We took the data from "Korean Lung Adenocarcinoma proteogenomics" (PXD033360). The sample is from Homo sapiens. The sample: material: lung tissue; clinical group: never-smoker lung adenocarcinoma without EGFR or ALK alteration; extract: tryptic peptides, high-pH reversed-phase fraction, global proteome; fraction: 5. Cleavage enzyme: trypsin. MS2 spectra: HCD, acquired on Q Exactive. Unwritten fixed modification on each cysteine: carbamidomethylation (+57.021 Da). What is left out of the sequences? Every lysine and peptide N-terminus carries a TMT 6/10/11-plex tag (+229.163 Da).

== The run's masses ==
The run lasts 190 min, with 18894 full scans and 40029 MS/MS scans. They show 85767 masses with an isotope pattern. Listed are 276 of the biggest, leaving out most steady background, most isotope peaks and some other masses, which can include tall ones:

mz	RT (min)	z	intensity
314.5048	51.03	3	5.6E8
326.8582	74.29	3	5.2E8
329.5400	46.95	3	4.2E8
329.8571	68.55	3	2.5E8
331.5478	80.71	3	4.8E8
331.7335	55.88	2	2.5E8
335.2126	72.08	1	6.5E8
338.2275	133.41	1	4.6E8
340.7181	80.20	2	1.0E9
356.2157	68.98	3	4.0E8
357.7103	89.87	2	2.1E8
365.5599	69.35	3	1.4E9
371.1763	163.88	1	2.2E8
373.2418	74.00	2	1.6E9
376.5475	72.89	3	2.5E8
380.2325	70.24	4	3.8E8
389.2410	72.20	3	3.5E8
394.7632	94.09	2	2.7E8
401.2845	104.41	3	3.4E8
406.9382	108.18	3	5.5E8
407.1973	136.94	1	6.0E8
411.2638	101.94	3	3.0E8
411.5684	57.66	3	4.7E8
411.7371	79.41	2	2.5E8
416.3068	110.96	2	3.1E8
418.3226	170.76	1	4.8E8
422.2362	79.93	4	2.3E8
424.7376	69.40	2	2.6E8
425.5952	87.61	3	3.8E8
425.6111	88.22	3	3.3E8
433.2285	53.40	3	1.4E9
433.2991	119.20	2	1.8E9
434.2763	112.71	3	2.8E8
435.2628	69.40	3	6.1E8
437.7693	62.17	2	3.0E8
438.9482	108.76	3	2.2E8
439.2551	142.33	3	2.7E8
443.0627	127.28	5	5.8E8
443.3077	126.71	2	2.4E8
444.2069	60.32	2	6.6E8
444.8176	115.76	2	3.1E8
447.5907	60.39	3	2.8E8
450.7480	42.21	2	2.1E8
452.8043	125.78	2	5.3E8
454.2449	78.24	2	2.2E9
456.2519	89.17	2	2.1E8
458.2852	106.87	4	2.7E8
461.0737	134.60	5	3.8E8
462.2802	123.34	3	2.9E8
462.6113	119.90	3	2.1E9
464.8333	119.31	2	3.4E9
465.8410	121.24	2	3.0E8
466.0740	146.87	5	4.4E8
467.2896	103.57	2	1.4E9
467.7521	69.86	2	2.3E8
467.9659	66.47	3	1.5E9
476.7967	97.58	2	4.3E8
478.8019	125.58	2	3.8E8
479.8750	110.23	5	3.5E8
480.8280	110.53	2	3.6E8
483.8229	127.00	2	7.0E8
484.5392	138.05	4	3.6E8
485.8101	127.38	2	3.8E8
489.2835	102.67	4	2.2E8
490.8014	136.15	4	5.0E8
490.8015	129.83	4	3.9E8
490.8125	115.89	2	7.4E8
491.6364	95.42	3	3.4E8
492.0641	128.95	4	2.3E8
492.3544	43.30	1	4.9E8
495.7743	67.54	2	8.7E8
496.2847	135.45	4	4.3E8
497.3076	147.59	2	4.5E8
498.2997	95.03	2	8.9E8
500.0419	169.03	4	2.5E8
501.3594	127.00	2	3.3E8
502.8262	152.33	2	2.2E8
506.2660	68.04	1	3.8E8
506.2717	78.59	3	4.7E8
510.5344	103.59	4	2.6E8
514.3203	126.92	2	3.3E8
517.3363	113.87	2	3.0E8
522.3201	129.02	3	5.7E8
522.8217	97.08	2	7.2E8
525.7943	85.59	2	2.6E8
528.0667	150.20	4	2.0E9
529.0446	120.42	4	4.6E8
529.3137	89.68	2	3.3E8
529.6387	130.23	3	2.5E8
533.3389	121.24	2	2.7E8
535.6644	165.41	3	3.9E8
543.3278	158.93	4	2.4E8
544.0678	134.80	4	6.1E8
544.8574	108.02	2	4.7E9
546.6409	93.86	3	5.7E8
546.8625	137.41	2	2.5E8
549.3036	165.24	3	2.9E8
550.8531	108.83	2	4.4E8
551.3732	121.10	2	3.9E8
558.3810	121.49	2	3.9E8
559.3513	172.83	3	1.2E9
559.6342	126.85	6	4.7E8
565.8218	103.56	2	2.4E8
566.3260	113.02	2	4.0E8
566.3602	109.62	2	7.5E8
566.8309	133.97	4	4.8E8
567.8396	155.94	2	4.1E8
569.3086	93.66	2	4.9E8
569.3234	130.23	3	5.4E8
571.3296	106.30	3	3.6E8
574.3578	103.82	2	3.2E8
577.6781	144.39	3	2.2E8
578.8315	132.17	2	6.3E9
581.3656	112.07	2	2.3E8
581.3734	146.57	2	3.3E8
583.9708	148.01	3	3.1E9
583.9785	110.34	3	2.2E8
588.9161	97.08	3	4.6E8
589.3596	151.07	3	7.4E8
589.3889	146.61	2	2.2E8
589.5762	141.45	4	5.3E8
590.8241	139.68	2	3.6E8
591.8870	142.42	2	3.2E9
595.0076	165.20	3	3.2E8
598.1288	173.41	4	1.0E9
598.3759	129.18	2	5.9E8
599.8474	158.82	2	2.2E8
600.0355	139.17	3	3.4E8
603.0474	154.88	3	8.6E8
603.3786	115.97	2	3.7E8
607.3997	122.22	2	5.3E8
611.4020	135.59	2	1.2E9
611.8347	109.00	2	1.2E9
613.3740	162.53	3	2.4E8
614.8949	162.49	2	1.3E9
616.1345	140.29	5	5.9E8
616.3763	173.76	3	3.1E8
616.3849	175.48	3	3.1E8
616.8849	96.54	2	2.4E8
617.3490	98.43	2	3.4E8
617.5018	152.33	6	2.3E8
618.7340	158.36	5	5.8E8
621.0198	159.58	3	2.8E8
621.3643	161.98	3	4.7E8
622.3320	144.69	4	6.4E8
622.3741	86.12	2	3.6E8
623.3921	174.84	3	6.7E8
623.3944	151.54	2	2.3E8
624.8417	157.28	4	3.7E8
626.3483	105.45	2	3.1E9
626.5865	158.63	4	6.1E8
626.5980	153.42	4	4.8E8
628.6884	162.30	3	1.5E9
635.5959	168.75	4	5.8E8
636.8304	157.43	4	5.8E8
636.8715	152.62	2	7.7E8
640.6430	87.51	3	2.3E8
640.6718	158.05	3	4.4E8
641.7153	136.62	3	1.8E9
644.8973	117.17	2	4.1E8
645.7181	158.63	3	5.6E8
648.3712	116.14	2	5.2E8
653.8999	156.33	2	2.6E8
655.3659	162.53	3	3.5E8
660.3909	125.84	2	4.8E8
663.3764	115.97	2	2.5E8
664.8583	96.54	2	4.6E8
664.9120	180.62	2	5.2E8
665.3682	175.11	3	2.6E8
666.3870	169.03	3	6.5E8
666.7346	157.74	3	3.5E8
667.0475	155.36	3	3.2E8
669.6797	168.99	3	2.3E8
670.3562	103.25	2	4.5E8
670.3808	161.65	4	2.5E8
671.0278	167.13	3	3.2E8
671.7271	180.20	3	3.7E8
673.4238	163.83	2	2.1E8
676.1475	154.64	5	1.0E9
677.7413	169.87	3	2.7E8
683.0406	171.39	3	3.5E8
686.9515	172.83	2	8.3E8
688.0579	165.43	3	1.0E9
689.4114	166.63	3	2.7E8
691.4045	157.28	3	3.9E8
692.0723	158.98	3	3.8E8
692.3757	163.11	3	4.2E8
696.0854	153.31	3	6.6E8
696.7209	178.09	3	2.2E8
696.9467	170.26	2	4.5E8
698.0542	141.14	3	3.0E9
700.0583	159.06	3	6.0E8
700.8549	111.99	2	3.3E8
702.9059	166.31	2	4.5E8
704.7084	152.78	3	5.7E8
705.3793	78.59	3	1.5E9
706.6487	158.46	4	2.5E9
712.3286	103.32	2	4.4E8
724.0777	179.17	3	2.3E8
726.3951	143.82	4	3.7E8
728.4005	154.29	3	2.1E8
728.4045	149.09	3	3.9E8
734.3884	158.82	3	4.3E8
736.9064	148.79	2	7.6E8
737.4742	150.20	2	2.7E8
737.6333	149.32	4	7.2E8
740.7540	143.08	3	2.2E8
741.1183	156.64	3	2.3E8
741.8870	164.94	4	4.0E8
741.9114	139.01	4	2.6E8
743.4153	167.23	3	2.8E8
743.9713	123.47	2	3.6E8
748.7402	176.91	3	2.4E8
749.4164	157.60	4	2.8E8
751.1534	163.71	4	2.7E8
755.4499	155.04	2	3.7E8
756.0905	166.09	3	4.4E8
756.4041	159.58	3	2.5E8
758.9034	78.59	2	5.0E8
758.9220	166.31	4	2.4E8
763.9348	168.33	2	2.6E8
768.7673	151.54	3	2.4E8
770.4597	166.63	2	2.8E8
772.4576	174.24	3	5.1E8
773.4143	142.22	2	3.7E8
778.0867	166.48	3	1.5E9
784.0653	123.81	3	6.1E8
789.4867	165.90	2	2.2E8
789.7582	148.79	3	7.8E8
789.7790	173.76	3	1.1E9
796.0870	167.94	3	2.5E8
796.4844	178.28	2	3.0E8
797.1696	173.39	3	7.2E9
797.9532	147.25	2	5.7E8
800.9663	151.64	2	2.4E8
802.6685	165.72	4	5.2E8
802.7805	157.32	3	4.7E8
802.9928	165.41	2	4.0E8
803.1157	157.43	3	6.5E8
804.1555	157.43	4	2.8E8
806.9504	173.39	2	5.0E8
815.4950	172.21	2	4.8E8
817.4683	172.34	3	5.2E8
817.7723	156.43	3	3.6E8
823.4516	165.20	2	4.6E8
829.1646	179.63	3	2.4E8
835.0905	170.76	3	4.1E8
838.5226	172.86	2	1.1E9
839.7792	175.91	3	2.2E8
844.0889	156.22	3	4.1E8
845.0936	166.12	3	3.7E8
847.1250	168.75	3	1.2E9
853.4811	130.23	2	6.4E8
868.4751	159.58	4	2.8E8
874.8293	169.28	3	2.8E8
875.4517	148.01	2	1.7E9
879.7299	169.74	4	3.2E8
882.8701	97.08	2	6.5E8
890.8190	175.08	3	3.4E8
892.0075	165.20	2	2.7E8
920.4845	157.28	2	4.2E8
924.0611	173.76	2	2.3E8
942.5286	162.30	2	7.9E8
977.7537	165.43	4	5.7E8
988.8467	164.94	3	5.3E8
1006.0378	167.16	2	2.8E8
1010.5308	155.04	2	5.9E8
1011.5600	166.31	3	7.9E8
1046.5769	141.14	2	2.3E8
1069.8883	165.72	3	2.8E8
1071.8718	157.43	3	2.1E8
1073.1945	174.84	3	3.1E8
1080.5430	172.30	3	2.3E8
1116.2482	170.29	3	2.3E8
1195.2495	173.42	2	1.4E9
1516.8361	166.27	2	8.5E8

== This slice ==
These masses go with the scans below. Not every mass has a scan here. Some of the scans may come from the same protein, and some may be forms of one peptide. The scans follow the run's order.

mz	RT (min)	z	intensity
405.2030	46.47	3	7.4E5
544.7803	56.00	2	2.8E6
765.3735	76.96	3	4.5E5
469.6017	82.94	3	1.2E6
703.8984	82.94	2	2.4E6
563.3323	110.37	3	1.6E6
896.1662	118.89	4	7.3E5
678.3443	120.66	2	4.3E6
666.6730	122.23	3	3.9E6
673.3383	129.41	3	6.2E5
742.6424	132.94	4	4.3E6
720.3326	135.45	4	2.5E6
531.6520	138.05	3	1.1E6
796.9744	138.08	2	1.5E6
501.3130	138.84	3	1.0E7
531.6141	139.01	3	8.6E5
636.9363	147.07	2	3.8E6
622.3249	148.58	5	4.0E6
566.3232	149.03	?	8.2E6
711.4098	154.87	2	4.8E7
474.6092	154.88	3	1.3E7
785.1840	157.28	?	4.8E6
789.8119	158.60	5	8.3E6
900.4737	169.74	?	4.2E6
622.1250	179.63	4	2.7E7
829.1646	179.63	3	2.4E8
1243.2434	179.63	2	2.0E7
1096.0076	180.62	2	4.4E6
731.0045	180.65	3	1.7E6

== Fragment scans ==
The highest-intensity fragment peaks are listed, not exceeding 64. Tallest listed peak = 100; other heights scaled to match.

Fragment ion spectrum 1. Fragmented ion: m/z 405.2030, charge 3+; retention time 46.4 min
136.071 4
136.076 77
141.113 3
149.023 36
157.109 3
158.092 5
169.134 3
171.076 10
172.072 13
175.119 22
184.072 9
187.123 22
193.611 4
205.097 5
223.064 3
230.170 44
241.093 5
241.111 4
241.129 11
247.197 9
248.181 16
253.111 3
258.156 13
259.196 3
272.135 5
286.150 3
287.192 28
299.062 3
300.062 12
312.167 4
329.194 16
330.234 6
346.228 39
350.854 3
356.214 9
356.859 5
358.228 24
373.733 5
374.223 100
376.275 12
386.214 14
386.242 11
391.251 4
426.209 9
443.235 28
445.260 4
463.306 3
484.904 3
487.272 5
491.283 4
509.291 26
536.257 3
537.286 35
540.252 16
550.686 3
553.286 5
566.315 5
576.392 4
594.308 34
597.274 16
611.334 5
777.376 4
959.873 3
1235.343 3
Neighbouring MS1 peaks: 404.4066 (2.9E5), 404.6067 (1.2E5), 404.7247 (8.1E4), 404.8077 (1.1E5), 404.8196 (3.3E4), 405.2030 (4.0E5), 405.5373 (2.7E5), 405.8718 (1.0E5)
Suggested sequence: not identified

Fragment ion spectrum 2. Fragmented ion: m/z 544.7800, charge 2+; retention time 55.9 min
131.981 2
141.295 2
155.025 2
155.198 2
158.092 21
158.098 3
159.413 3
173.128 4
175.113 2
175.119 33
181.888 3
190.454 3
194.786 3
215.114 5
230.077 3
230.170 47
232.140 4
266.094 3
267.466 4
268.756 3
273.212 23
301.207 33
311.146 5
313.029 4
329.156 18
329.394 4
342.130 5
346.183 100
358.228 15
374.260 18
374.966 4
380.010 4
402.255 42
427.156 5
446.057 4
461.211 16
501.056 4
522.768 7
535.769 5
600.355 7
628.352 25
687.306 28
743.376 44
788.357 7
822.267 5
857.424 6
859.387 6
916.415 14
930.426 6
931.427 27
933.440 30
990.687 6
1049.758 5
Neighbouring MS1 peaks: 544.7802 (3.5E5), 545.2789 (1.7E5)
Suggested sequence: ATPEDNGR
Conf.: 99%
Protein: Intercellular adhesion molecule 1 (ICAM1, P05362)
Assignments: y1 (175.119), y2 (232.140), y3 (346.183), y4 (461.211), y6 (687.306), y7 (788.357), b1 (301.207), b2 (402.255), b4 (628.352), b5 (743.376), b6 (857.424), y1-NH3 (158.092), y2-NH3 (215.114), y3-NH3 (329.156), a1 (273.212), a2 (374.260), a4 (600.355), int. DN (230.077), int. PED (342.130), cleaved tag (230.170)

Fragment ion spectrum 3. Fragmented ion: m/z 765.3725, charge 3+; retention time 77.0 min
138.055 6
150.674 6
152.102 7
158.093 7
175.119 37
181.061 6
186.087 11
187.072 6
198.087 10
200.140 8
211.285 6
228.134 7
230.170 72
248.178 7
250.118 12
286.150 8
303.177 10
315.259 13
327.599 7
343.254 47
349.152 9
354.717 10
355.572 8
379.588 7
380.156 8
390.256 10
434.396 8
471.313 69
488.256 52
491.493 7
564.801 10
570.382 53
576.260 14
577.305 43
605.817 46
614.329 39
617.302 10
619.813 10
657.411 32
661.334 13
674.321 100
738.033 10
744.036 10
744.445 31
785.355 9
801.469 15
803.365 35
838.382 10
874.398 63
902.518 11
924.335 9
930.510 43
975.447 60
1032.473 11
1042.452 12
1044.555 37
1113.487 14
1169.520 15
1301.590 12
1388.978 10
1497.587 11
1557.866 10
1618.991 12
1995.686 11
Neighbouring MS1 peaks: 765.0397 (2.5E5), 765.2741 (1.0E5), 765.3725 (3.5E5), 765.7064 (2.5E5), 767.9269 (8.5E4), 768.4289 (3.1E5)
Suggested sequence: IQVSSGENM[Oxidation]AGTAEGEGQQR
Conf.: 90%
Protein: Caspase recruitment domain-containing protein 6 (CARD6, Q9BX69)
Assignments: y1 (175.119), y2 (303.177), y4 (488.256), y5 (617.302), y6 (674.321), y7 (803.365), y8 (874.398), y9 (975.447), y10 (1032.473), b1 (343.254), b2 (471.313), b3 (570.382), b4 (657.411), b5 (744.445), b6 (801.469), b7 (930.510), b8 (1044.555), y1-NH3 (158.093), y2-NH3 (286.150), y7-H2O (785.355), a1 (315.259), a7 (902.518), precursor-CH4SO(3+) (744.036), int. GQ (186.087), int. GE (187.072), int. QV-CO (200.140), int. QV (228.134), cleaved tag (230.170)

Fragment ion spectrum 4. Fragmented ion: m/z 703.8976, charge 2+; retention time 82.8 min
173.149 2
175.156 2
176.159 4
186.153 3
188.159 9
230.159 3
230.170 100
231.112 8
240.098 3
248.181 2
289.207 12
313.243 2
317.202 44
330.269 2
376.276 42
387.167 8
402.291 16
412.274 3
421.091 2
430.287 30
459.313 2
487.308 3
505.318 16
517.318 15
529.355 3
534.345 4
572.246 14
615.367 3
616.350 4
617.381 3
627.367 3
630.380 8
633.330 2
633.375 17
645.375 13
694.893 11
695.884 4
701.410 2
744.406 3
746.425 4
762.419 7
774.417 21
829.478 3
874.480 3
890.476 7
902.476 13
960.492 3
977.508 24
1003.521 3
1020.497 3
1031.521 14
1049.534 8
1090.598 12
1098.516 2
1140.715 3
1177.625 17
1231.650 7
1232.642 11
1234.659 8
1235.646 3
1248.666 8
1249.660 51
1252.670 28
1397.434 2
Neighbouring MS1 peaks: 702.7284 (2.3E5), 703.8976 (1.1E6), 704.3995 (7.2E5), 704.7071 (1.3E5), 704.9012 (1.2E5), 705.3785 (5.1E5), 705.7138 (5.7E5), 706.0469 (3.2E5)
Suggested sequence: SISQEQEK
Conf.: 99%
Protein: TBC1 domain family member 15 (TBC1D15, Q8TC07)
Assignments: y1 (376.276), y2 (505.318), y3 (633.375), y4 (762.419), y5 (890.476), y6 (977.508), y7 (1090.598), b1 (317.202), b2 (430.287), b3 (517.318), b4 (645.375), b5 (774.417), b6 (902.476), b7 (1031.521), y2-H2O (487.308), y3-H2O (615.367), y3-NH3 (616.350), y4-H2O (744.406), b2-H2O (412.274), b4-H2O (627.367), a1 (289.207), a2 (402.291), a4 (617.381), a5 (746.425), a6 (874.480), a7 (1003.521), precursor-H2O(2+) (694.893), cleaved tag (230.170)

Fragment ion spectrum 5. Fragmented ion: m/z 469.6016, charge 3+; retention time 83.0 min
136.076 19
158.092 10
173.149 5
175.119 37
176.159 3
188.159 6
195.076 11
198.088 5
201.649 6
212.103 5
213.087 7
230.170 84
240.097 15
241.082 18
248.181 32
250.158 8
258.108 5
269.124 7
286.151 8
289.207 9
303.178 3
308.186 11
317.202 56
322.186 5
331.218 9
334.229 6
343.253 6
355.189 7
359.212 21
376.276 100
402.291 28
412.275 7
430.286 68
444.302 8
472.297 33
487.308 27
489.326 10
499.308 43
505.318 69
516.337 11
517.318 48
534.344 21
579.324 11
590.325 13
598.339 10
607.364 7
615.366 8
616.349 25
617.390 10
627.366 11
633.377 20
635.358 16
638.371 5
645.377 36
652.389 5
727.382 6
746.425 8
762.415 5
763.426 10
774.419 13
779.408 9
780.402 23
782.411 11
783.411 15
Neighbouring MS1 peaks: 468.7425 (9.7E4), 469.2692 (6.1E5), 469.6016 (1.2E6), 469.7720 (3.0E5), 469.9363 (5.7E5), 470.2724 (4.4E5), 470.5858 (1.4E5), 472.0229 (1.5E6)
The same neutral mass as scan 4, at another charge and at about the same time. The peaks in common include that scan's b2, b3, b4, b5, y1, y2, y3 and y4.
Suggested sequence: SISQEQEK
Conf.: 99%
Protein: TBC1 domain family member 15 (TBC1D15, Q8TC07)
Assignments: y1 (376.276), y2 (505.318), y3 (633.377), y4 (762.415), b1 (317.202), b2 (430.286), b3 (517.318), b4 (645.377), b5 (774.419), y2-H2O (487.308), y3-H2O (615.366), y3-NH3 (616.349), y3-H2O(2+) (308.186), b2-H2O (412.275), b3-H2O (499.308), b4-H2O (627.366), a1 (289.207), a2 (402.291), a3 (489.326), a5 (746.425), int. QE-H2O (240.097), int. QE (258.108), cleaved tag (230.170)

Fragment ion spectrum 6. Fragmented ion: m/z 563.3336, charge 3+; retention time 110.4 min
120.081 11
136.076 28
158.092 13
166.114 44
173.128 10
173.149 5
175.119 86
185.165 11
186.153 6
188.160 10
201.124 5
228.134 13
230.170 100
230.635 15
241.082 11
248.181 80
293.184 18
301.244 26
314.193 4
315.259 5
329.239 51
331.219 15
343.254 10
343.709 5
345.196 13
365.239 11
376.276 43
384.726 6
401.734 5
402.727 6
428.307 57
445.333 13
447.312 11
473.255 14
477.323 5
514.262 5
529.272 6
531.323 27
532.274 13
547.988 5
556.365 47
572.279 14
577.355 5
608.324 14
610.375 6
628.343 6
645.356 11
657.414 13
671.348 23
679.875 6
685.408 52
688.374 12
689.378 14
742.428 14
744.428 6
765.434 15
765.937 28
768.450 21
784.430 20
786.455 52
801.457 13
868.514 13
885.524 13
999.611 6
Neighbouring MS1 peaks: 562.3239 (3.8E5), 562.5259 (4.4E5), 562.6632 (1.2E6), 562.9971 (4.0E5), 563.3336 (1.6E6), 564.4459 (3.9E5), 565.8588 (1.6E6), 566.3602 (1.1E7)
Suggested sequence: VVQETVLVEERR selected as M+2
Conf.: 99%
Protein: Band 4.1-like protein 3 (EPB41L3, Q9Y2J2)
Assignments: y1 (175.119), y2 (331.219), y2(2+) (166.114), y3(2+) (230.635), y5 (688.374), y6 (801.457), b1 (329.239), b2 (428.307), b3 (556.365), b4 (685.408), b5 (786.455), b6 (885.524), y1-NH3 (158.092), y2-NH3 (314.193), y4-NH3 (572.279), y5-NH3 (671.348), y6-NH3 (784.430), b5-H2O (768.450), a1 (301.244), a4 (657.414), int. TV-CO (173.128), int. TV (201.124), int. VQ (228.134), int. VEER (514.262), cleaved tag (230.170), y5+i (689.378)

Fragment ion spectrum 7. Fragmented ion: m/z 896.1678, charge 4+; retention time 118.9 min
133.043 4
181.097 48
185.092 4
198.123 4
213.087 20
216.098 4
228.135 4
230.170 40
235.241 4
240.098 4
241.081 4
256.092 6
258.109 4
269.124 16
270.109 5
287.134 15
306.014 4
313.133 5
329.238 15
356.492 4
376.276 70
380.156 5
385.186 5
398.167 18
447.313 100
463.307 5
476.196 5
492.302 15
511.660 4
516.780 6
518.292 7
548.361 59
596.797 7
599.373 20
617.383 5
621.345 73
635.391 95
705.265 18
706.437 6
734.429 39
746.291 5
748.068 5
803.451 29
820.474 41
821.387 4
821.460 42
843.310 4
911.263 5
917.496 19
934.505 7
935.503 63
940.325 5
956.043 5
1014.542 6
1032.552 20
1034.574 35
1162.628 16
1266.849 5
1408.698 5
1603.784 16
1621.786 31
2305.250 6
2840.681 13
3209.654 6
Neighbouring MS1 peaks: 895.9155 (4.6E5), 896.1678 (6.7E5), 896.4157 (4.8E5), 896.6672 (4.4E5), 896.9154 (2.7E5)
Suggested sequence: VYELSNVQEDSQPM[Oxidation]CYSNCPDGQSTAK
Conf.: 90%
Protein: Intercellular adhesion molecule 1 (ICAM1, P05362)
Assignments: y1 (376.276), y2 (447.313), y3 (548.361), y4 (635.391), y6 (820.474), y8 (1032.552), y8(2+) (516.780), y9(2+) (596.797), b1 (329.238), b2 (492.302), b3 (621.345), b4 (734.429), b5 (821.460), b6 (935.503), b7 (1034.574), b8 (1162.628), b12 (1621.786), y4-H2O (617.383), y8-H2O (1014.542), b5-H2O (803.451), b6-H2O (917.496), b12-H2O (1603.784), a4 (706.437), int. PD-CO (185.092), int. PD (213.087), int. SQ (216.098), int. VQ (228.135), int. QE-H2O (240.098), int. QE (258.109), int. PDG (270.109), int. PDGQ (398.167), imm(C(cam)) (133.043), cleaved tag (230.170)

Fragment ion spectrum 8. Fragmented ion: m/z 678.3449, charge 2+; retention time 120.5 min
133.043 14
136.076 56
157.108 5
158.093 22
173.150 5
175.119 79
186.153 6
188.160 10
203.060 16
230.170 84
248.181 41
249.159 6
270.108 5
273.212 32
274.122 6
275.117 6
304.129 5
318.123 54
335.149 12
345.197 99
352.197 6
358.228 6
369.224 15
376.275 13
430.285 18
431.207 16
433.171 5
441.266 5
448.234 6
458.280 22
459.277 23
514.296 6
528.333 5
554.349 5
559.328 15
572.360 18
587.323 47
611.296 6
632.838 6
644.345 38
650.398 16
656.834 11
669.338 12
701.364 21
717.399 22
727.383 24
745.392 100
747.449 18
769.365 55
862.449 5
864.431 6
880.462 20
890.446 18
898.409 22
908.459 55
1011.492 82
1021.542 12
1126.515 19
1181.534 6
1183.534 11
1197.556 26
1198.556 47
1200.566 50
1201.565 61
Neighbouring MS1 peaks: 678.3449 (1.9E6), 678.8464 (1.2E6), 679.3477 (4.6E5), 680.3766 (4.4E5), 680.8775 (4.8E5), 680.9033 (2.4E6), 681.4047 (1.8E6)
Suggested sequence: DLEGTYLCR
Conf.: 99%
Protein: Intercellular adhesion molecule 1 (ICAM1, P05362)
Assignments: y1 (175.119), y2 (335.149), y3 (448.234), y4 (611.296), y6 (769.365), y7 (898.409), y8 (1011.492), b1 (345.197), b2 (458.280), b3 (587.323), b4 (644.345), b5 (745.392), b6 (908.459), b7 (1021.542), y1-H2O (157.108), y1-NH3 (158.093), y2-NH3 (318.123), y3-NH3 (431.207), b5-H2O (727.383), b6-H2O (890.446), a2 (430.285), a3 (559.328), a5 (717.399), a6 (880.462), precursor-H2O(2+) (669.338), int. LC (274.122), imm(C(cam)) (133.043), imm(Y) (136.076), cleaved tag (230.170)

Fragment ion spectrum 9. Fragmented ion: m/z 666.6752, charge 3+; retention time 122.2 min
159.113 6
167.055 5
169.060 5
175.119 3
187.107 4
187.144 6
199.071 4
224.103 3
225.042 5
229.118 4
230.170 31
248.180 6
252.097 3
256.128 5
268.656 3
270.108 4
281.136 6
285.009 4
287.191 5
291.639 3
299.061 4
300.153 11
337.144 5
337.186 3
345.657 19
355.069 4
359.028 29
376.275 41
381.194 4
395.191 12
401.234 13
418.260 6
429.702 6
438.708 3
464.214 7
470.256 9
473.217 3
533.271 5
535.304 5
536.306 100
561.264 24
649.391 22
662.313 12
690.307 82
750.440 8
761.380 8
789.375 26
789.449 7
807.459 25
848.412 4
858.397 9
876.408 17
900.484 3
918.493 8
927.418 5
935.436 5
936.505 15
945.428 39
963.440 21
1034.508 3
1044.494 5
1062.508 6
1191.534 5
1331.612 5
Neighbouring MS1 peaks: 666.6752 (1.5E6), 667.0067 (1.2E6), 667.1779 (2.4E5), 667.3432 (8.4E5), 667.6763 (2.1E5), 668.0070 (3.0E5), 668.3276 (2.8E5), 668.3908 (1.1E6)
Suggested sequence: GNCEVSSVEGTLCK
Conf.: 99%
Protein: Isoform 2 of Lymphocyte antigen 75 (LY75, O60449-2) (or a close relative)
Assignments: y1 (376.275), y2 (536.306), y2(2+) (268.656), y3 (649.391), y4 (750.440), y5 (807.459), y6 (936.505), b1 (287.191), b2 (401.234), b3 (561.264), b4 (690.307), b5 (789.375), b6 (876.408), b7 (963.440), b8 (1062.508), y5-H2O (789.449), y6-H2O (918.493), b6-H2O (858.397), b7-H2O (945.428), b8-H2O (1044.494), b11-H2O (1331.612), a3 (533.271), a4 (662.313), a5 (761.380), a6 (848.412), a8 (1034.508), int. VS-CO (159.113), int. VS (187.107), int. EV (229.118), cleaved tag (230.170)

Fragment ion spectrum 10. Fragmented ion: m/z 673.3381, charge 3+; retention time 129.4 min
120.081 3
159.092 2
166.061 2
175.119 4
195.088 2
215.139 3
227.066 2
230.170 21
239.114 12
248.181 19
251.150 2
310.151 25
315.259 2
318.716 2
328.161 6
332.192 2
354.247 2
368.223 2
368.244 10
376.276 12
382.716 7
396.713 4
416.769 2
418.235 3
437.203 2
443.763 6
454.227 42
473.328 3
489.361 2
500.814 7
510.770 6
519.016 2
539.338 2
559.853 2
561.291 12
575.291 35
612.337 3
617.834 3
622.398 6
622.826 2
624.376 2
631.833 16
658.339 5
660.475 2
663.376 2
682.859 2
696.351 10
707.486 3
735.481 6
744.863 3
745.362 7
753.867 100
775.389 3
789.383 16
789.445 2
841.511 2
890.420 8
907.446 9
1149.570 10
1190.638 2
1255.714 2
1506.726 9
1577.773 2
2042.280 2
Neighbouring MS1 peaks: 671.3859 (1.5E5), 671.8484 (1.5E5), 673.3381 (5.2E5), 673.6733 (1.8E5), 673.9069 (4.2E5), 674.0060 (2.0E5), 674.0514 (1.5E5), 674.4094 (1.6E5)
Suggested sequence: RYNEDLELEDAIHTA
Conf.: 99%
Protein: Proteasome subunit alpha type-2 (PSMA2, P25787)
Assignments: y3 (328.161), b3 (663.376), b3(2+) (332.192), b4(2+) (396.713), b5 (907.446), b5(2+) (454.227), b6(2+) (510.770), b7 (1149.570), b7(2+) (575.291), b8(2+) (631.833), b9(2+) (696.351), b10 (1506.726), b10(2+) (753.867), b11 (1577.773), b11(2+) (789.383), y3-H2O (310.151), b4-NH3 (775.389), b5-NH3 (890.420), b8-H2O(2+) (622.826), b10-H2O(2+) (744.863), int. HT (239.114), int. IH (251.150), cleaved tag (230.170)

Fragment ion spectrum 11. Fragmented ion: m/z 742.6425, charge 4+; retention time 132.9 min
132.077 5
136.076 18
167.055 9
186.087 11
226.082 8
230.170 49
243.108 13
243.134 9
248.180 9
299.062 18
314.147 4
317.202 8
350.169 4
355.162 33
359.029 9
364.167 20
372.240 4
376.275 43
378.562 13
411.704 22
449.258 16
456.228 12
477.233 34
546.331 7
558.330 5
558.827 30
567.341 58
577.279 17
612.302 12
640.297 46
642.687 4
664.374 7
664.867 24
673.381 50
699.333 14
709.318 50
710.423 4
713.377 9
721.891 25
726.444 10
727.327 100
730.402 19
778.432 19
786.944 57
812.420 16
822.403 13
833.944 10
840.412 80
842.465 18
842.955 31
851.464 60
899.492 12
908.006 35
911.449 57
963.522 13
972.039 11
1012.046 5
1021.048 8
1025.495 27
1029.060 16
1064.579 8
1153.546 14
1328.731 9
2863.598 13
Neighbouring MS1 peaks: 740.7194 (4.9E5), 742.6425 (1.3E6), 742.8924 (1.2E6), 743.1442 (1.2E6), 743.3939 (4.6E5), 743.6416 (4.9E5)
Suggested sequence: SCYSLANQLELNPDFSRPNRK
Conf.: 99%
Protein: Glycogen debranching enzyme (AGL, P35573)
Assignments: y1 (376.275), y4(2+) (372.240), y7(2+) (567.341), y7(3+) (378.562), y9(2+) (673.381), y9(3+) (449.258), y10(2+) (730.402), y11(2+) (786.944), y12(2+) (851.464), y13(2+) (908.006), y14(2+) (972.039), y15(2+) (1029.060), y16(2+) (1064.579), b1 (317.202), b2 (477.233), b3 (640.297), b4 (727.327), b5 (840.412), b6 (911.449), b7 (1025.495), b8 (1153.546), y4-NH3 (726.444), y7-H2O(2+) (558.330), y7-NH3(2+) (558.827), y9-NH3 (1328.731), y9-H2O(2+) (664.374), y9-NH3(2+) (664.867), y10-NH3(2+) (721.891), y11-NH3(2+) (778.432), y12-H2O(2+) (842.465), y12-NH3(2+) (842.955), y13-NH3(2+) (899.492), y14-NH3(2+) (963.522), b4-H2O (709.318), b5-H2O (822.403), a3 (612.302), a4 (699.333), a5 (812.420), int. AN (186.087), int. NQ (243.108), int. LE (243.134), int. ANQ (314.147), imm(Y) (136.076), cleaved tag (230.170)

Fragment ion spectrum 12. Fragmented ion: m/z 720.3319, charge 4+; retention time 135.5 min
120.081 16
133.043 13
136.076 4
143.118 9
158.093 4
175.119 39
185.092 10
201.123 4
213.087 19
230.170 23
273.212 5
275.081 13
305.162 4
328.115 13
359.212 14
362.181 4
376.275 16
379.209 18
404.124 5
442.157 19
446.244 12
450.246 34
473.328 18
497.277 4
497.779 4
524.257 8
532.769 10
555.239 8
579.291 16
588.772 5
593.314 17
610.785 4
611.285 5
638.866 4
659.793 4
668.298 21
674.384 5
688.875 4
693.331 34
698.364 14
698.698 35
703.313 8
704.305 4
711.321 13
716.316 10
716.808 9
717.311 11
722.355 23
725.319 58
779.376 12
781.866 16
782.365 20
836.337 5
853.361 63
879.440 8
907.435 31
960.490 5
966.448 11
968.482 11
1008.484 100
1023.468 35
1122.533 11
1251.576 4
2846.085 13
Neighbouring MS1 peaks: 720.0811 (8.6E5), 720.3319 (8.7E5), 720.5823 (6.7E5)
Suggested sequence: ESFEGQM[Oxidation]TEDNIEVGICNEAGFR selected as M+1
Conf.: 85%
Protein: Proteasome subunit alpha type-2 (PSMA2, P25787)
Assignments: y1 (175.119), y3 (379.209), y4 (450.246), y5 (579.291), y6 (693.331), y7 (853.361), y8 (966.448), y9 (1023.468), y10 (1122.533), y11 (1251.576), b1 (359.212), b2 (446.244), b3 (593.314), b4 (722.355), b5 (779.376), b6 (907.435), y1-NH3 (158.093), y2-NH3 (305.162), y3-NH3 (362.181), y7-NH3 (836.337), a6 (879.440), int. CN (275.081), int. CNE (404.124), imm(F) (120.081), imm(C(cam)) (133.043), cleaved tag (230.170)

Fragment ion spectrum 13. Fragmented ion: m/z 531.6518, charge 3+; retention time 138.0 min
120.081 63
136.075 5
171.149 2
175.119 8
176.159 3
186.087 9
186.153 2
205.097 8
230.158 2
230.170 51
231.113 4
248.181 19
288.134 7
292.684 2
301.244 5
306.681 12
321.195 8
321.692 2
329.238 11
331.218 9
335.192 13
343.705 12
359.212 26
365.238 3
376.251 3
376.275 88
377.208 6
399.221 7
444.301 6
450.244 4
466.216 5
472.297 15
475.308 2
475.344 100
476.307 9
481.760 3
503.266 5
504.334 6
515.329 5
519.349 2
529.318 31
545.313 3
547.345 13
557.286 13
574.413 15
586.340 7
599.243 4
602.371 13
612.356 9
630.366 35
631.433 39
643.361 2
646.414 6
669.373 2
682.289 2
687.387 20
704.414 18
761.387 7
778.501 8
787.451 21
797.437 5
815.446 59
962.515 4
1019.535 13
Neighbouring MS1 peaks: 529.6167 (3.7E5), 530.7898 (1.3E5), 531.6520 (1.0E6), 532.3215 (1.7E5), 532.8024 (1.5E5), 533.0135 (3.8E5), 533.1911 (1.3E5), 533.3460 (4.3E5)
Suggested sequence: ELGTGQFGVVK
Conf.: 99%
Protein: Tyrosine-protein kinase BTK (BTK, Q06187)
Assignments: y1 (376.275), y2 (475.344), y3 (574.413), y4 (631.433), y5 (778.501), b1 (359.212), b2 (472.297), b3 (529.318), b4 (630.366), b5 (687.387), b6 (815.446), b7 (962.515), b8 (1019.535), b4-H2O (612.356), b5-H2O (669.373), b6-H2O (797.437), a1 (331.218), a2 (444.301), a4 (602.371), a6 (787.451), int. GQ (186.087), int. FG (205.097), imm(F) (120.081), cleaved tag (230.170)

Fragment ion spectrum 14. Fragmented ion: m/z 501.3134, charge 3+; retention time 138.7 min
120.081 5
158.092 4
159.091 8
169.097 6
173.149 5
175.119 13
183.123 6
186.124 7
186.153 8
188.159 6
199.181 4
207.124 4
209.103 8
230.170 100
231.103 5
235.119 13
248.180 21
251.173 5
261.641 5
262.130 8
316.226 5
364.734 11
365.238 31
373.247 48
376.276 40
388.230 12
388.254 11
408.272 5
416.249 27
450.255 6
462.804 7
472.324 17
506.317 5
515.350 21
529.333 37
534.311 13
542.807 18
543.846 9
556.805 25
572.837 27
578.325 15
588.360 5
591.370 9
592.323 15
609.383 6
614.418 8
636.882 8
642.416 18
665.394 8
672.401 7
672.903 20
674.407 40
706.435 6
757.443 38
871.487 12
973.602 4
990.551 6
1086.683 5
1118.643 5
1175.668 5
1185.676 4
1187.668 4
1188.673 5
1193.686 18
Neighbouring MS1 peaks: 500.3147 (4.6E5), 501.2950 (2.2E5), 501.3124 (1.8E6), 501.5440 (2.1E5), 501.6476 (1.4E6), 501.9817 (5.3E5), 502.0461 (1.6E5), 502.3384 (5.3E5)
Suggested sequence: WLLDNVRK
Conf.: 99%
Protein: Glycerol kinase 3 (GK3, Q14409) (or a close relative)
Assignments: y1 (376.276), y3(2+) (316.226), y4(2+) (373.247), y6 (973.602), y7 (1086.683), y7(2+) (543.846), b1 (416.249), b2 (529.333), b3 (642.416), b4 (757.443), b5 (871.487), y2-NH3 (515.350), y4-NH3(2+) (364.734), a1 (388.254), a3 (614.418), imm(W) (159.091), cleaved tag (230.170)

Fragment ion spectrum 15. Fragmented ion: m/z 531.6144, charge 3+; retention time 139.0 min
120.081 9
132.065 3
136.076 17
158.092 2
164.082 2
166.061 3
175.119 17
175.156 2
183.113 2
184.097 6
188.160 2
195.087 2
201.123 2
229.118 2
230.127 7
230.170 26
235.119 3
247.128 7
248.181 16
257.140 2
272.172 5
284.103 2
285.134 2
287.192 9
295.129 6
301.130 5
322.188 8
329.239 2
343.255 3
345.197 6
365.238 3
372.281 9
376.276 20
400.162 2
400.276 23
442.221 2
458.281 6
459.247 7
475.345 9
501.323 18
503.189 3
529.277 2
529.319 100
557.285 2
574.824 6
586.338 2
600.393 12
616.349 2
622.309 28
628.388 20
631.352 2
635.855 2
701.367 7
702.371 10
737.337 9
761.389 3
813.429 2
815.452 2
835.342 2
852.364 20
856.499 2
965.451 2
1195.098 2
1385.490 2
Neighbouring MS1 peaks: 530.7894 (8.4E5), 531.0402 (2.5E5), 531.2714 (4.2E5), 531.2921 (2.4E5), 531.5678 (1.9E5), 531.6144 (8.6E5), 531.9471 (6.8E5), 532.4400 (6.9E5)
Suggested sequence: GLEVIN[Deamidated]DYHFR
Conf.: 99%
Protein: Gamma-interferon-inducible protein 16 (IFI16, Q16666) (or a close relative)
Assignments: y1 (175.119), y2 (322.188), y3 (459.247), y3(2+) (230.127), y4 (622.309), y5 (737.337), y6 (852.364), y7 (965.451), b1 (287.192), b2 (400.276), b3 (529.319), b4 (628.388), b6 (856.499), y1-NH3 (158.092), y3-NH3 (442.221), y6-NH3 (835.342), a2 (372.281), a3 (501.323), a4 (600.393), int. EV-CO (201.123), int. EV (229.118), int. HF-CO (257.140), int. HF (285.134), int. YH (301.130), imm(F) (120.081), imm(Y) (136.076), cleaved tag (230.170)

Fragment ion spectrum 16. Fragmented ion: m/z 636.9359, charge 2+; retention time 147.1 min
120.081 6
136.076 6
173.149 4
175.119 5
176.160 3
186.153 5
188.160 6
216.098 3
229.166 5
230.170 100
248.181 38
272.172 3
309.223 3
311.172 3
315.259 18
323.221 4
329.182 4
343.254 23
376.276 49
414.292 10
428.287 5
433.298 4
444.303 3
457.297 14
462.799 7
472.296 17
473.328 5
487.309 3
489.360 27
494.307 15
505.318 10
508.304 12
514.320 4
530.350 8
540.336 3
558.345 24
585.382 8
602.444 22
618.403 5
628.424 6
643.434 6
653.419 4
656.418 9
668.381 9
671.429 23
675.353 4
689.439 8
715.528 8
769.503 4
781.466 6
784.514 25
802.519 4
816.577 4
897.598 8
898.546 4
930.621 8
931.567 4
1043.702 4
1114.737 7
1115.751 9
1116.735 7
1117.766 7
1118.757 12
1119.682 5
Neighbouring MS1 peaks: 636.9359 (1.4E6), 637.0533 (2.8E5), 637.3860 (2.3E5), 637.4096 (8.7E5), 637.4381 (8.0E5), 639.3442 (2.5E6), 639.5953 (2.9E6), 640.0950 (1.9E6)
Suggested sequence: LNTIIIK
Conf.: 85%
Could also be: LNTLLIK (10%)
Mass alone cannot separate the I and L versions.
Protein: Protein TASOR (TASOR, Q9UK61) (or a close relative)
Assignments under the best match: y1 (376.276), y2 (489.360), y3 (602.444), y4 (715.528), y5 (816.577), y6 (930.621), b1 (343.254), b2 (457.297), b3 (558.345), b4 (671.429), b5 (784.514), b6 (897.598), b3-H2O (540.336), b4-H2O (653.419), a1 (315.259), a3 (530.350), a4 (643.434), precursor-NH3(2+) (628.424), int. NTI-H2O (311.172), int. NTI (329.182), cleaved tag (230.170)

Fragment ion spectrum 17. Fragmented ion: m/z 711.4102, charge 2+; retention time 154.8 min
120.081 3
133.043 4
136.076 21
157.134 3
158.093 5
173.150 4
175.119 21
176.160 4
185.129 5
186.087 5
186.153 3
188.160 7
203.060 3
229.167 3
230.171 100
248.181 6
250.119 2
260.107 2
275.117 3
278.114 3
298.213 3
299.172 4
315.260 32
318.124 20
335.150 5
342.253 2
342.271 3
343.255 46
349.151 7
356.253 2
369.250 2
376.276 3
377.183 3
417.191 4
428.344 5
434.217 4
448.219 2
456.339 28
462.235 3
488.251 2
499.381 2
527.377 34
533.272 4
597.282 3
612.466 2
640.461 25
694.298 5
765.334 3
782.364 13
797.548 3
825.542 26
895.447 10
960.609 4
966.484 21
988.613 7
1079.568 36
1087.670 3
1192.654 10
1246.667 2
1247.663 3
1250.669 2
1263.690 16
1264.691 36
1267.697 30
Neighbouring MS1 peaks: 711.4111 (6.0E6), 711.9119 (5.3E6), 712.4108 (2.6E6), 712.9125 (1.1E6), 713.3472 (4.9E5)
Suggested sequence: IIAIANYVCR
Conf.: 99%
Protein: Gamma-interferon-inducible protein 16 (IFI16, Q16666)
Assignments: y1 (175.119), y2 (335.150), y3 (434.217), y4 (597.282), y6 (782.364), y7 (895.447), y8 (966.484), y9 (1079.568), b1 (343.255), b2 (456.339), b3 (527.377), b4 (640.461), b6 (825.542), b7 (988.613), b8 (1087.670), y1-NH3 (158.093), y2-NH3 (318.124), y3-NH3 (417.191), y5-NH3 (694.298), y6-NH3 (765.334), a1 (315.260), a2 (428.344), a3 (499.381), a4 (612.466), a6 (797.548), a7 (960.609), int. IA-CO (157.134), int. IA (185.129), int. AN (186.087), int. NY-CO (250.119), int. VC (260.107), int. NY (278.114), int. IAI (298.213), int. IAN (299.172), int. ANY (349.151), int. IAIA (369.250), int. NYV (377.183), int. ANYV (448.219), int. IANY (462.235), imm(C(cam)) (133.043), imm(Y) (136.076), cleaved tag (230.171)

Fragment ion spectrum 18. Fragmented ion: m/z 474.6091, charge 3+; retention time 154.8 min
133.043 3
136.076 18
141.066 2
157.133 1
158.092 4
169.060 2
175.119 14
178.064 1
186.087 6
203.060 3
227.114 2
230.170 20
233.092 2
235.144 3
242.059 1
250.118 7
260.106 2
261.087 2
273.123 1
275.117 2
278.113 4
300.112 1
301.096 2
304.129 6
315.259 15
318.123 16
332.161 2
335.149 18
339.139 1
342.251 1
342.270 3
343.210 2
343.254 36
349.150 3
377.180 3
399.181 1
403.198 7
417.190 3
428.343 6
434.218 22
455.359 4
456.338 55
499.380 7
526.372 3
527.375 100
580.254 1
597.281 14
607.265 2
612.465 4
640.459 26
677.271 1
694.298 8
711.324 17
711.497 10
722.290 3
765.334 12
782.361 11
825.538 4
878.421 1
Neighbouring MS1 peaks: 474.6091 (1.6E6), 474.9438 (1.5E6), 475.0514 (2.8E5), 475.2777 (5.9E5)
Same neutral mass as scan 17, in a different charge state and at about the same time. Recurring here: scan 17's b3, b4, b6, y1, y2, y3, y4 and y6.
Suggested sequence: IIAIANYVCR
Conf.: 99%
Protein: Gamma-interferon-inducible protein 16 (IFI16, Q16666)
Assignments: y1 (175.119), y2 (335.149), y3 (434.218), y4 (597.281), y5 (711.324), y6 (782.361), b1 (343.254), b2 (456.338), b3 (527.375), b4 (640.459), b5 (711.497), b6 (825.538), y1-NH3 (158.092), y2-NH3 (318.123), y3-NH3 (417.190), y4-NH3 (580.254), y5-NH3 (694.298), y6-NH3 (765.334), y7-NH3 (878.421), a1 (315.259), a2 (428.343), a3 (499.380), a4 (612.465), int. AN (186.087), int. NY-CO (250.118), int. VC (260.106), int. NY (278.113), int. ANY (349.150), int. NYV (377.180), imm(C(cam)) (133.043), imm(Y) (136.076), cleaved tag (230.170)

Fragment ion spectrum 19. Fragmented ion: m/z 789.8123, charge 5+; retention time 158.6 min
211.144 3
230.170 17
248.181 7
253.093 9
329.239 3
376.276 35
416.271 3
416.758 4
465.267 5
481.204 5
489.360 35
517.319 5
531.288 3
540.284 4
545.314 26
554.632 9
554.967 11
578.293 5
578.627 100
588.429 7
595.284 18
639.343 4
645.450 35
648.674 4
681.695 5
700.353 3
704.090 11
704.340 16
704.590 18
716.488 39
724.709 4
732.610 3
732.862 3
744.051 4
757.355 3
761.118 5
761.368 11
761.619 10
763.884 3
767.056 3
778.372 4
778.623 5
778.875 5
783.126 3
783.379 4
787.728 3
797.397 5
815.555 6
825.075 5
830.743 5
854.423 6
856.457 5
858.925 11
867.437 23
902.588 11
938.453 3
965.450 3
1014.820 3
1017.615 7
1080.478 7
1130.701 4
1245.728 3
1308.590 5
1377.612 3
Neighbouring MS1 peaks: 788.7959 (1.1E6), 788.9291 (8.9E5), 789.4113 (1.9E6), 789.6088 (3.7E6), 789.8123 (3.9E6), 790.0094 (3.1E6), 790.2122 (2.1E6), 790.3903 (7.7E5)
Suggested sequence: VSEIRDAFERGEDPLVEGCTAHDLDSVAGVLK selected as M+2
Conf.: 99%
Protein: Rho GTPase-activating protein 4 (ARHGAP4, P98171)
Assignments: y1 (376.276), y2 (489.360), y3 (588.429), y4 (645.450), y5 (716.488), y6 (815.555), y7 (902.588), y8 (1017.615), y9 (1130.701), y10 (1245.728), b1 (329.239), b2 (416.271), b3 (545.314), b6(2+) (465.267), b12(3+) (540.284), b13(2+) (867.437), b13(3+) (578.627), b15(3+) (648.674), b16(3+) (681.695), b17(3+) (724.709), b20(3+) (830.743), b21(3+) (854.423), b23(3+) (938.453), b13-NH3(2+) (858.925), a3 (517.319), int. PL (211.144), int. HD (253.093), int. HDLD (481.204), cleaved tag (230.170)

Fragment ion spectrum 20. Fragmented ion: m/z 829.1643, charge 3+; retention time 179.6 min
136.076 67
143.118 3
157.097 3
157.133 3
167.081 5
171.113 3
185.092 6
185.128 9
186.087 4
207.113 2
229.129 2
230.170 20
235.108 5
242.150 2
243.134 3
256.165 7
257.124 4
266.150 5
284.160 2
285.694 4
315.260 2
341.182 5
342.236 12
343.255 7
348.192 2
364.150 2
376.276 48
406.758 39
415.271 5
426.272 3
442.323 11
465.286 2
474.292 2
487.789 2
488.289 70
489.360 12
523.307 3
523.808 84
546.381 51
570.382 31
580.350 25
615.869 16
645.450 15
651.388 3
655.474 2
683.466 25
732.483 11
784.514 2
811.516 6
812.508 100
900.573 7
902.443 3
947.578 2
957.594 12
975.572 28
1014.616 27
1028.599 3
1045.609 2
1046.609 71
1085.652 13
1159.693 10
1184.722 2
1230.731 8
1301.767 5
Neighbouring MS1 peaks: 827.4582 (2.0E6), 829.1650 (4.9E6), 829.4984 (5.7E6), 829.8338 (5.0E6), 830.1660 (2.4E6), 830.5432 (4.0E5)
Suggested sequence: LVQIEYALAAVAGGAPSVGIK
Conf.: 99%
Protein: Proteasome subunit alpha type-2 (PSMA2, P25787)
Assignments: y1 (376.276), y2 (489.360), y3 (546.381), y4 (645.450), y5 (732.483), y6(2+) (415.271), y7 (900.573), y8 (957.594), y9 (1014.616), y10 (1085.652), y11 (1184.722), b1 (343.255), b2 (442.323), b3 (570.382), b4 (683.466), b5 (812.508), b6 (975.572), b7 (1046.609), b8 (1159.693), b9 (1230.731), b10 (1301.767), y6-NH3(2+) (406.758), b7-H2O (1028.599), a1 (315.260), a4 (655.474), a5 (784.514), a6 (947.578), int. AV-CO (143.118), int. VG (157.097), int. AL-CO (157.133), int. PS-H2O (167.081), int. AV (171.113), int. PS (185.092), int. AL (185.128), int. AGG (186.087), int. YA-CO (207.113), int. YA (235.108), int. QI (242.150), int. IE (243.134), int. ALA (256.165), int. AGGA (257.124), int. PSV-H2O (266.150), int. PSV (284.160), int. PSVG (341.182), int. YAL (348.192), int. EYA (364.150), imm(Y) (136.076), cleaved tag (230.170)

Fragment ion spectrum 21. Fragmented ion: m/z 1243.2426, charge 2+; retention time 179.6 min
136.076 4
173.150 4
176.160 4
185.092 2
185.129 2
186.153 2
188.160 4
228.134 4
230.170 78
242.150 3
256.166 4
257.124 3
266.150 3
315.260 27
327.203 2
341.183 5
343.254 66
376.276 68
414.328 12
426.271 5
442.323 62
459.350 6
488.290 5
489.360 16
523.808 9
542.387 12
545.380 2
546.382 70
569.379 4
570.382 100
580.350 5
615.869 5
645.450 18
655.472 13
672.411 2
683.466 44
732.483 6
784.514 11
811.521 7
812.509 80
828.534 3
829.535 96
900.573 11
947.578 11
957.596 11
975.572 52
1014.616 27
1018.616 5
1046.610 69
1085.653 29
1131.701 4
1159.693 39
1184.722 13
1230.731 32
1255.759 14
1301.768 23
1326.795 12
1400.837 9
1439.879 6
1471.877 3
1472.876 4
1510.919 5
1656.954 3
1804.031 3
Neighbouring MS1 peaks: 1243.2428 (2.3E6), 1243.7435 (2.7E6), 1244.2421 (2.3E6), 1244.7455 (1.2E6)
Same neutral mass as scan 20, in a different charge state and at about the same time. Shared peaks include that scan's y3, y4, y5, y7, y8, y9, y10 and y11.
Suggested sequence: LVQIEYALAAVAGGAPSVGIK
Conf.: 99%
Protein: Proteasome subunit alpha type-2 (PSMA2, P25787)
Assignments: y1 (376.276), y2 (489.360), y3 (546.382), y4 (645.450), y5 (732.483), y6 (829.535), y7 (900.573), y8 (957.596), y9 (1014.616), y10 (1085.653), y11 (1184.722), y12 (1255.759), y13 (1326.795), y14 (1439.879), y15 (1510.919), b1 (343.254), b2 (442.323), b3 (570.382), b4 (683.466), b5 (812.509), b6 (975.572), b7 (1046.610), b8 (1159.693), b9 (1230.731), b10 (1301.768), b11 (1400.837), b12 (1471.877), b15 (1656.954), y6-H2O (811.521), a1 (315.260), a2 (414.328), a3 (542.387), a4 (655.472), a5 (784.514), a6 (947.578), a7 (1018.616), a8 (1131.701), int. PS (185.092), int. AL (185.129), int. VQ (228.134), int. QI (242.150), int. ALA (256.166), int. AGGA (257.124), int. ALAA (327.203), int. PSVG (341.183), imm(Y) (136.076), cleaved tag (230.170), b12+i (1472.876)

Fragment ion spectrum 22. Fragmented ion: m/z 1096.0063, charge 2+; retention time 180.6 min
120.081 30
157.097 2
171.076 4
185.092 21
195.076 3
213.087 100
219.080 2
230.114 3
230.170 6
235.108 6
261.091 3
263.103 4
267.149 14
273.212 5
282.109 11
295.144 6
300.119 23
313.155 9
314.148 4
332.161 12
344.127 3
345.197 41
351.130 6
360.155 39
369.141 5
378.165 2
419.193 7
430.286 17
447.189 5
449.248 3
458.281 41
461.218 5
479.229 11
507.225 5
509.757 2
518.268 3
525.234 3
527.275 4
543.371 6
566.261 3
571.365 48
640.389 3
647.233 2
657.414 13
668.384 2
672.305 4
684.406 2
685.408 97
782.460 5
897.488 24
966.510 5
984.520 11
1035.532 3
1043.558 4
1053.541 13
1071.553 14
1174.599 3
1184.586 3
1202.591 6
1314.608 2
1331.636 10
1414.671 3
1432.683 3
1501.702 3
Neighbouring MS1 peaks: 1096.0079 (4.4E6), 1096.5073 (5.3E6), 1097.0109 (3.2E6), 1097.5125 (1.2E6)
Suggested sequence: DILNPDSSMETSPDFFF
Conf.: 99%
Protein: Gamma-interferon-inducible protein 16 (IFI16, Q16666)
Assignments: y2 (313.155), y5 (672.305), b1 (345.197), b2 (458.281), b3 (571.365), b4 (685.408), b5 (782.460), b6 (897.488), b7 (984.520), b8 (1071.553), b9 (1202.591), b10 (1331.636), b11 (1432.683), y2-H2O (295.144), b4-NH3 (668.384), b7-H2O (966.510), b8-H2O (1053.541), b9-H2O (1184.586), b10-NH3 (1314.608), b11-H2O (1414.671), b12-H2O (1501.702), a2 (430.286), a3 (543.371), a4 (657.414), a8 (1043.558), a9 (1174.599), int. SP-CO (157.097), int. SP (185.092), int. PD (213.087), int. SM (219.080), int. DF-CO (235.108), int. ME (261.091), int. DF (263.103), int. PDS-H2O (282.109), int. PDS (300.119), int. PDF (360.155), int. SPDF (447.189), int. PDFF (507.225), int. PDSSME (647.233), imm(F) (120.081), cleaved tag (230.170)

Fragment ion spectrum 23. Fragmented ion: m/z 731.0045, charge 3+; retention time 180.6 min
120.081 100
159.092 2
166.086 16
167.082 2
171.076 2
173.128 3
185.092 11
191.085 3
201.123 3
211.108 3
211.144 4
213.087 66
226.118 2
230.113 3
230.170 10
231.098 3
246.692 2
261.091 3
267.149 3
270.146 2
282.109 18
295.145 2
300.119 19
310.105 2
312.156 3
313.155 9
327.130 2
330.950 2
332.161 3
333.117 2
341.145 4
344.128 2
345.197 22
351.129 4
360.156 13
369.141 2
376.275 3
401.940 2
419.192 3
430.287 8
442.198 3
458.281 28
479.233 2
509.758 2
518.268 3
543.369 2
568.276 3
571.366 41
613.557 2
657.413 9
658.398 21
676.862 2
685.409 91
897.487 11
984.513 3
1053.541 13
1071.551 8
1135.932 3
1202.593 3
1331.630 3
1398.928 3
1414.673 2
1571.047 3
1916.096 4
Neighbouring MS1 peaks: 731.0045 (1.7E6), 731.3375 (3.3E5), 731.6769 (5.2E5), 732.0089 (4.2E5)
Same neutral mass as scan 22, at another charge and at about the same time. Shared peaks include that scan's b3, b4, b6, b7, b8, b9, b10 and y2.
Suggested sequence: DILNPDSSMETSPDFFF
Conf.: 90%
Protein: Gamma-interferon-inducible protein 16 (IFI16, Q16666)
Assignments: y1 (166.086), y2 (313.155), b1 (345.197), b2 (458.281), b3 (571.366), b4 (685.409), b6 (897.487), b7 (984.513), b8 (1071.551), b9 (1202.593), b10 (1331.630), y2-H2O (295.145), b8-H2O (1053.541), b11-H2O (1414.673), a2 (430.287), a3 (543.369), a4 (657.413), int. SP-H2O (167.082), int. SP (185.092), int. PD (213.087), int. ET (231.098), int. ME (261.091), int. PDS-H2O (282.109), int. PDS (300.119), int. NPD (327.130), int. PDF (360.156), imm(F) (120.081), cleaved tag (230.170)

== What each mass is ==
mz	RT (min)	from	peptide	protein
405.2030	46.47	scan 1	unknown	-
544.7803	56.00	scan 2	ATPEDNGR	ICAM1
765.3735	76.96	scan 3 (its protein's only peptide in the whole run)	IQVSSGENM[Oxidation]AGTAEGEGQQR	CARD6 (rests on one peptide)
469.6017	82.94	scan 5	SISQEQEK	TBC1D15
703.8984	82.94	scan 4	SISQEQEK	TBC1D15
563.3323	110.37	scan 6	VVQETVLVEERR selected as M+2	EPB41L3
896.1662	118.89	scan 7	VYELSNVQEDSQPM[Oxidation]CYSNCPDGQSTAK	ICAM1
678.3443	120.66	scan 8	DLEGTYLCR	ICAM1
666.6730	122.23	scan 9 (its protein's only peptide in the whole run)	GNCEVSSVEGTLCK	LY75 (or a close relative) (rests on one peptide)
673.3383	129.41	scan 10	RYNEDLELEDAIHTA	PSMA2
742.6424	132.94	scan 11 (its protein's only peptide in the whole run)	SCYSLANQLELNPDFSRPNRK	AGL (rests on one peptide)
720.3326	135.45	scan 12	ESFEGQM[Oxidation]TEDNIEVGICNEAGFR selected as M+1	PSMA2
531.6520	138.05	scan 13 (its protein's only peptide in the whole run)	ELGTGQFGVVK	BTK (rests on one peptide)
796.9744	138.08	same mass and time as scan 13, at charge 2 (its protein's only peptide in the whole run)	ELGTGQFGVVK	BTK (rests on one peptide)
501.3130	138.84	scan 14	WLLDNVRK	GK3 (or a close relative)
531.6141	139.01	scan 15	GLEVIN[Deamidated]DYHFR	IFI16 (or a close relative)
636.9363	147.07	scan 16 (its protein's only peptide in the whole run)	LNTIIIK	TASOR (or a close relative) (rests on one peptide)
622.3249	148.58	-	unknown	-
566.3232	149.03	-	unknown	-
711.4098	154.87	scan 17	IIAIANYVCR	IFI16
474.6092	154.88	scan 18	IIAIANYVCR	IFI16
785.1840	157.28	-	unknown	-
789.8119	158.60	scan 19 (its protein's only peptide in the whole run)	VSEIRDAFERGEDPLVEGCTAHDLDSVAGVLK selected as M+2	ARHGAP4 (rests on one peptide)
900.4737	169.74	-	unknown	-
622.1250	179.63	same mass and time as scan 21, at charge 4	LVQIEYALAAVAGGAPSVGIK	PSMA2
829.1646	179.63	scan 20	LVQIEYALAAVAGGAPSVGIK	PSMA2
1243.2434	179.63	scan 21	LVQIEYALAAVAGGAPSVGIK	PSMA2
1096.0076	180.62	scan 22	DILNPDSSMETSPDFFF	IFI16
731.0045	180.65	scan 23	DILNPDSSMETSPDFFF	IFI16

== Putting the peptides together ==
- Scans 2, 7 and 8: 3 peptides of Intercellular adhesion molecule 1 (ICAM1, P05362). These scans cover residues 78-104, 360-367 and 450-458 of its 532 residues.
- Scans 10, 12, 20 and 21: 3 peptides of Proteasome subunit alpha type-2 (PSMA2, P25787). These scans cover residues 19-39, 177-191 and 197-219 of its 234 residues.
- Scans 15, 17, 18, 22 and 23: 3 peptides of Gamma-interferon-inducible protein 16 (IFI16, Q16666). These scans cover residues 13-23, 629-638 and 769-785 of its 785 residues. 1 of the peptides could also come from a close relative.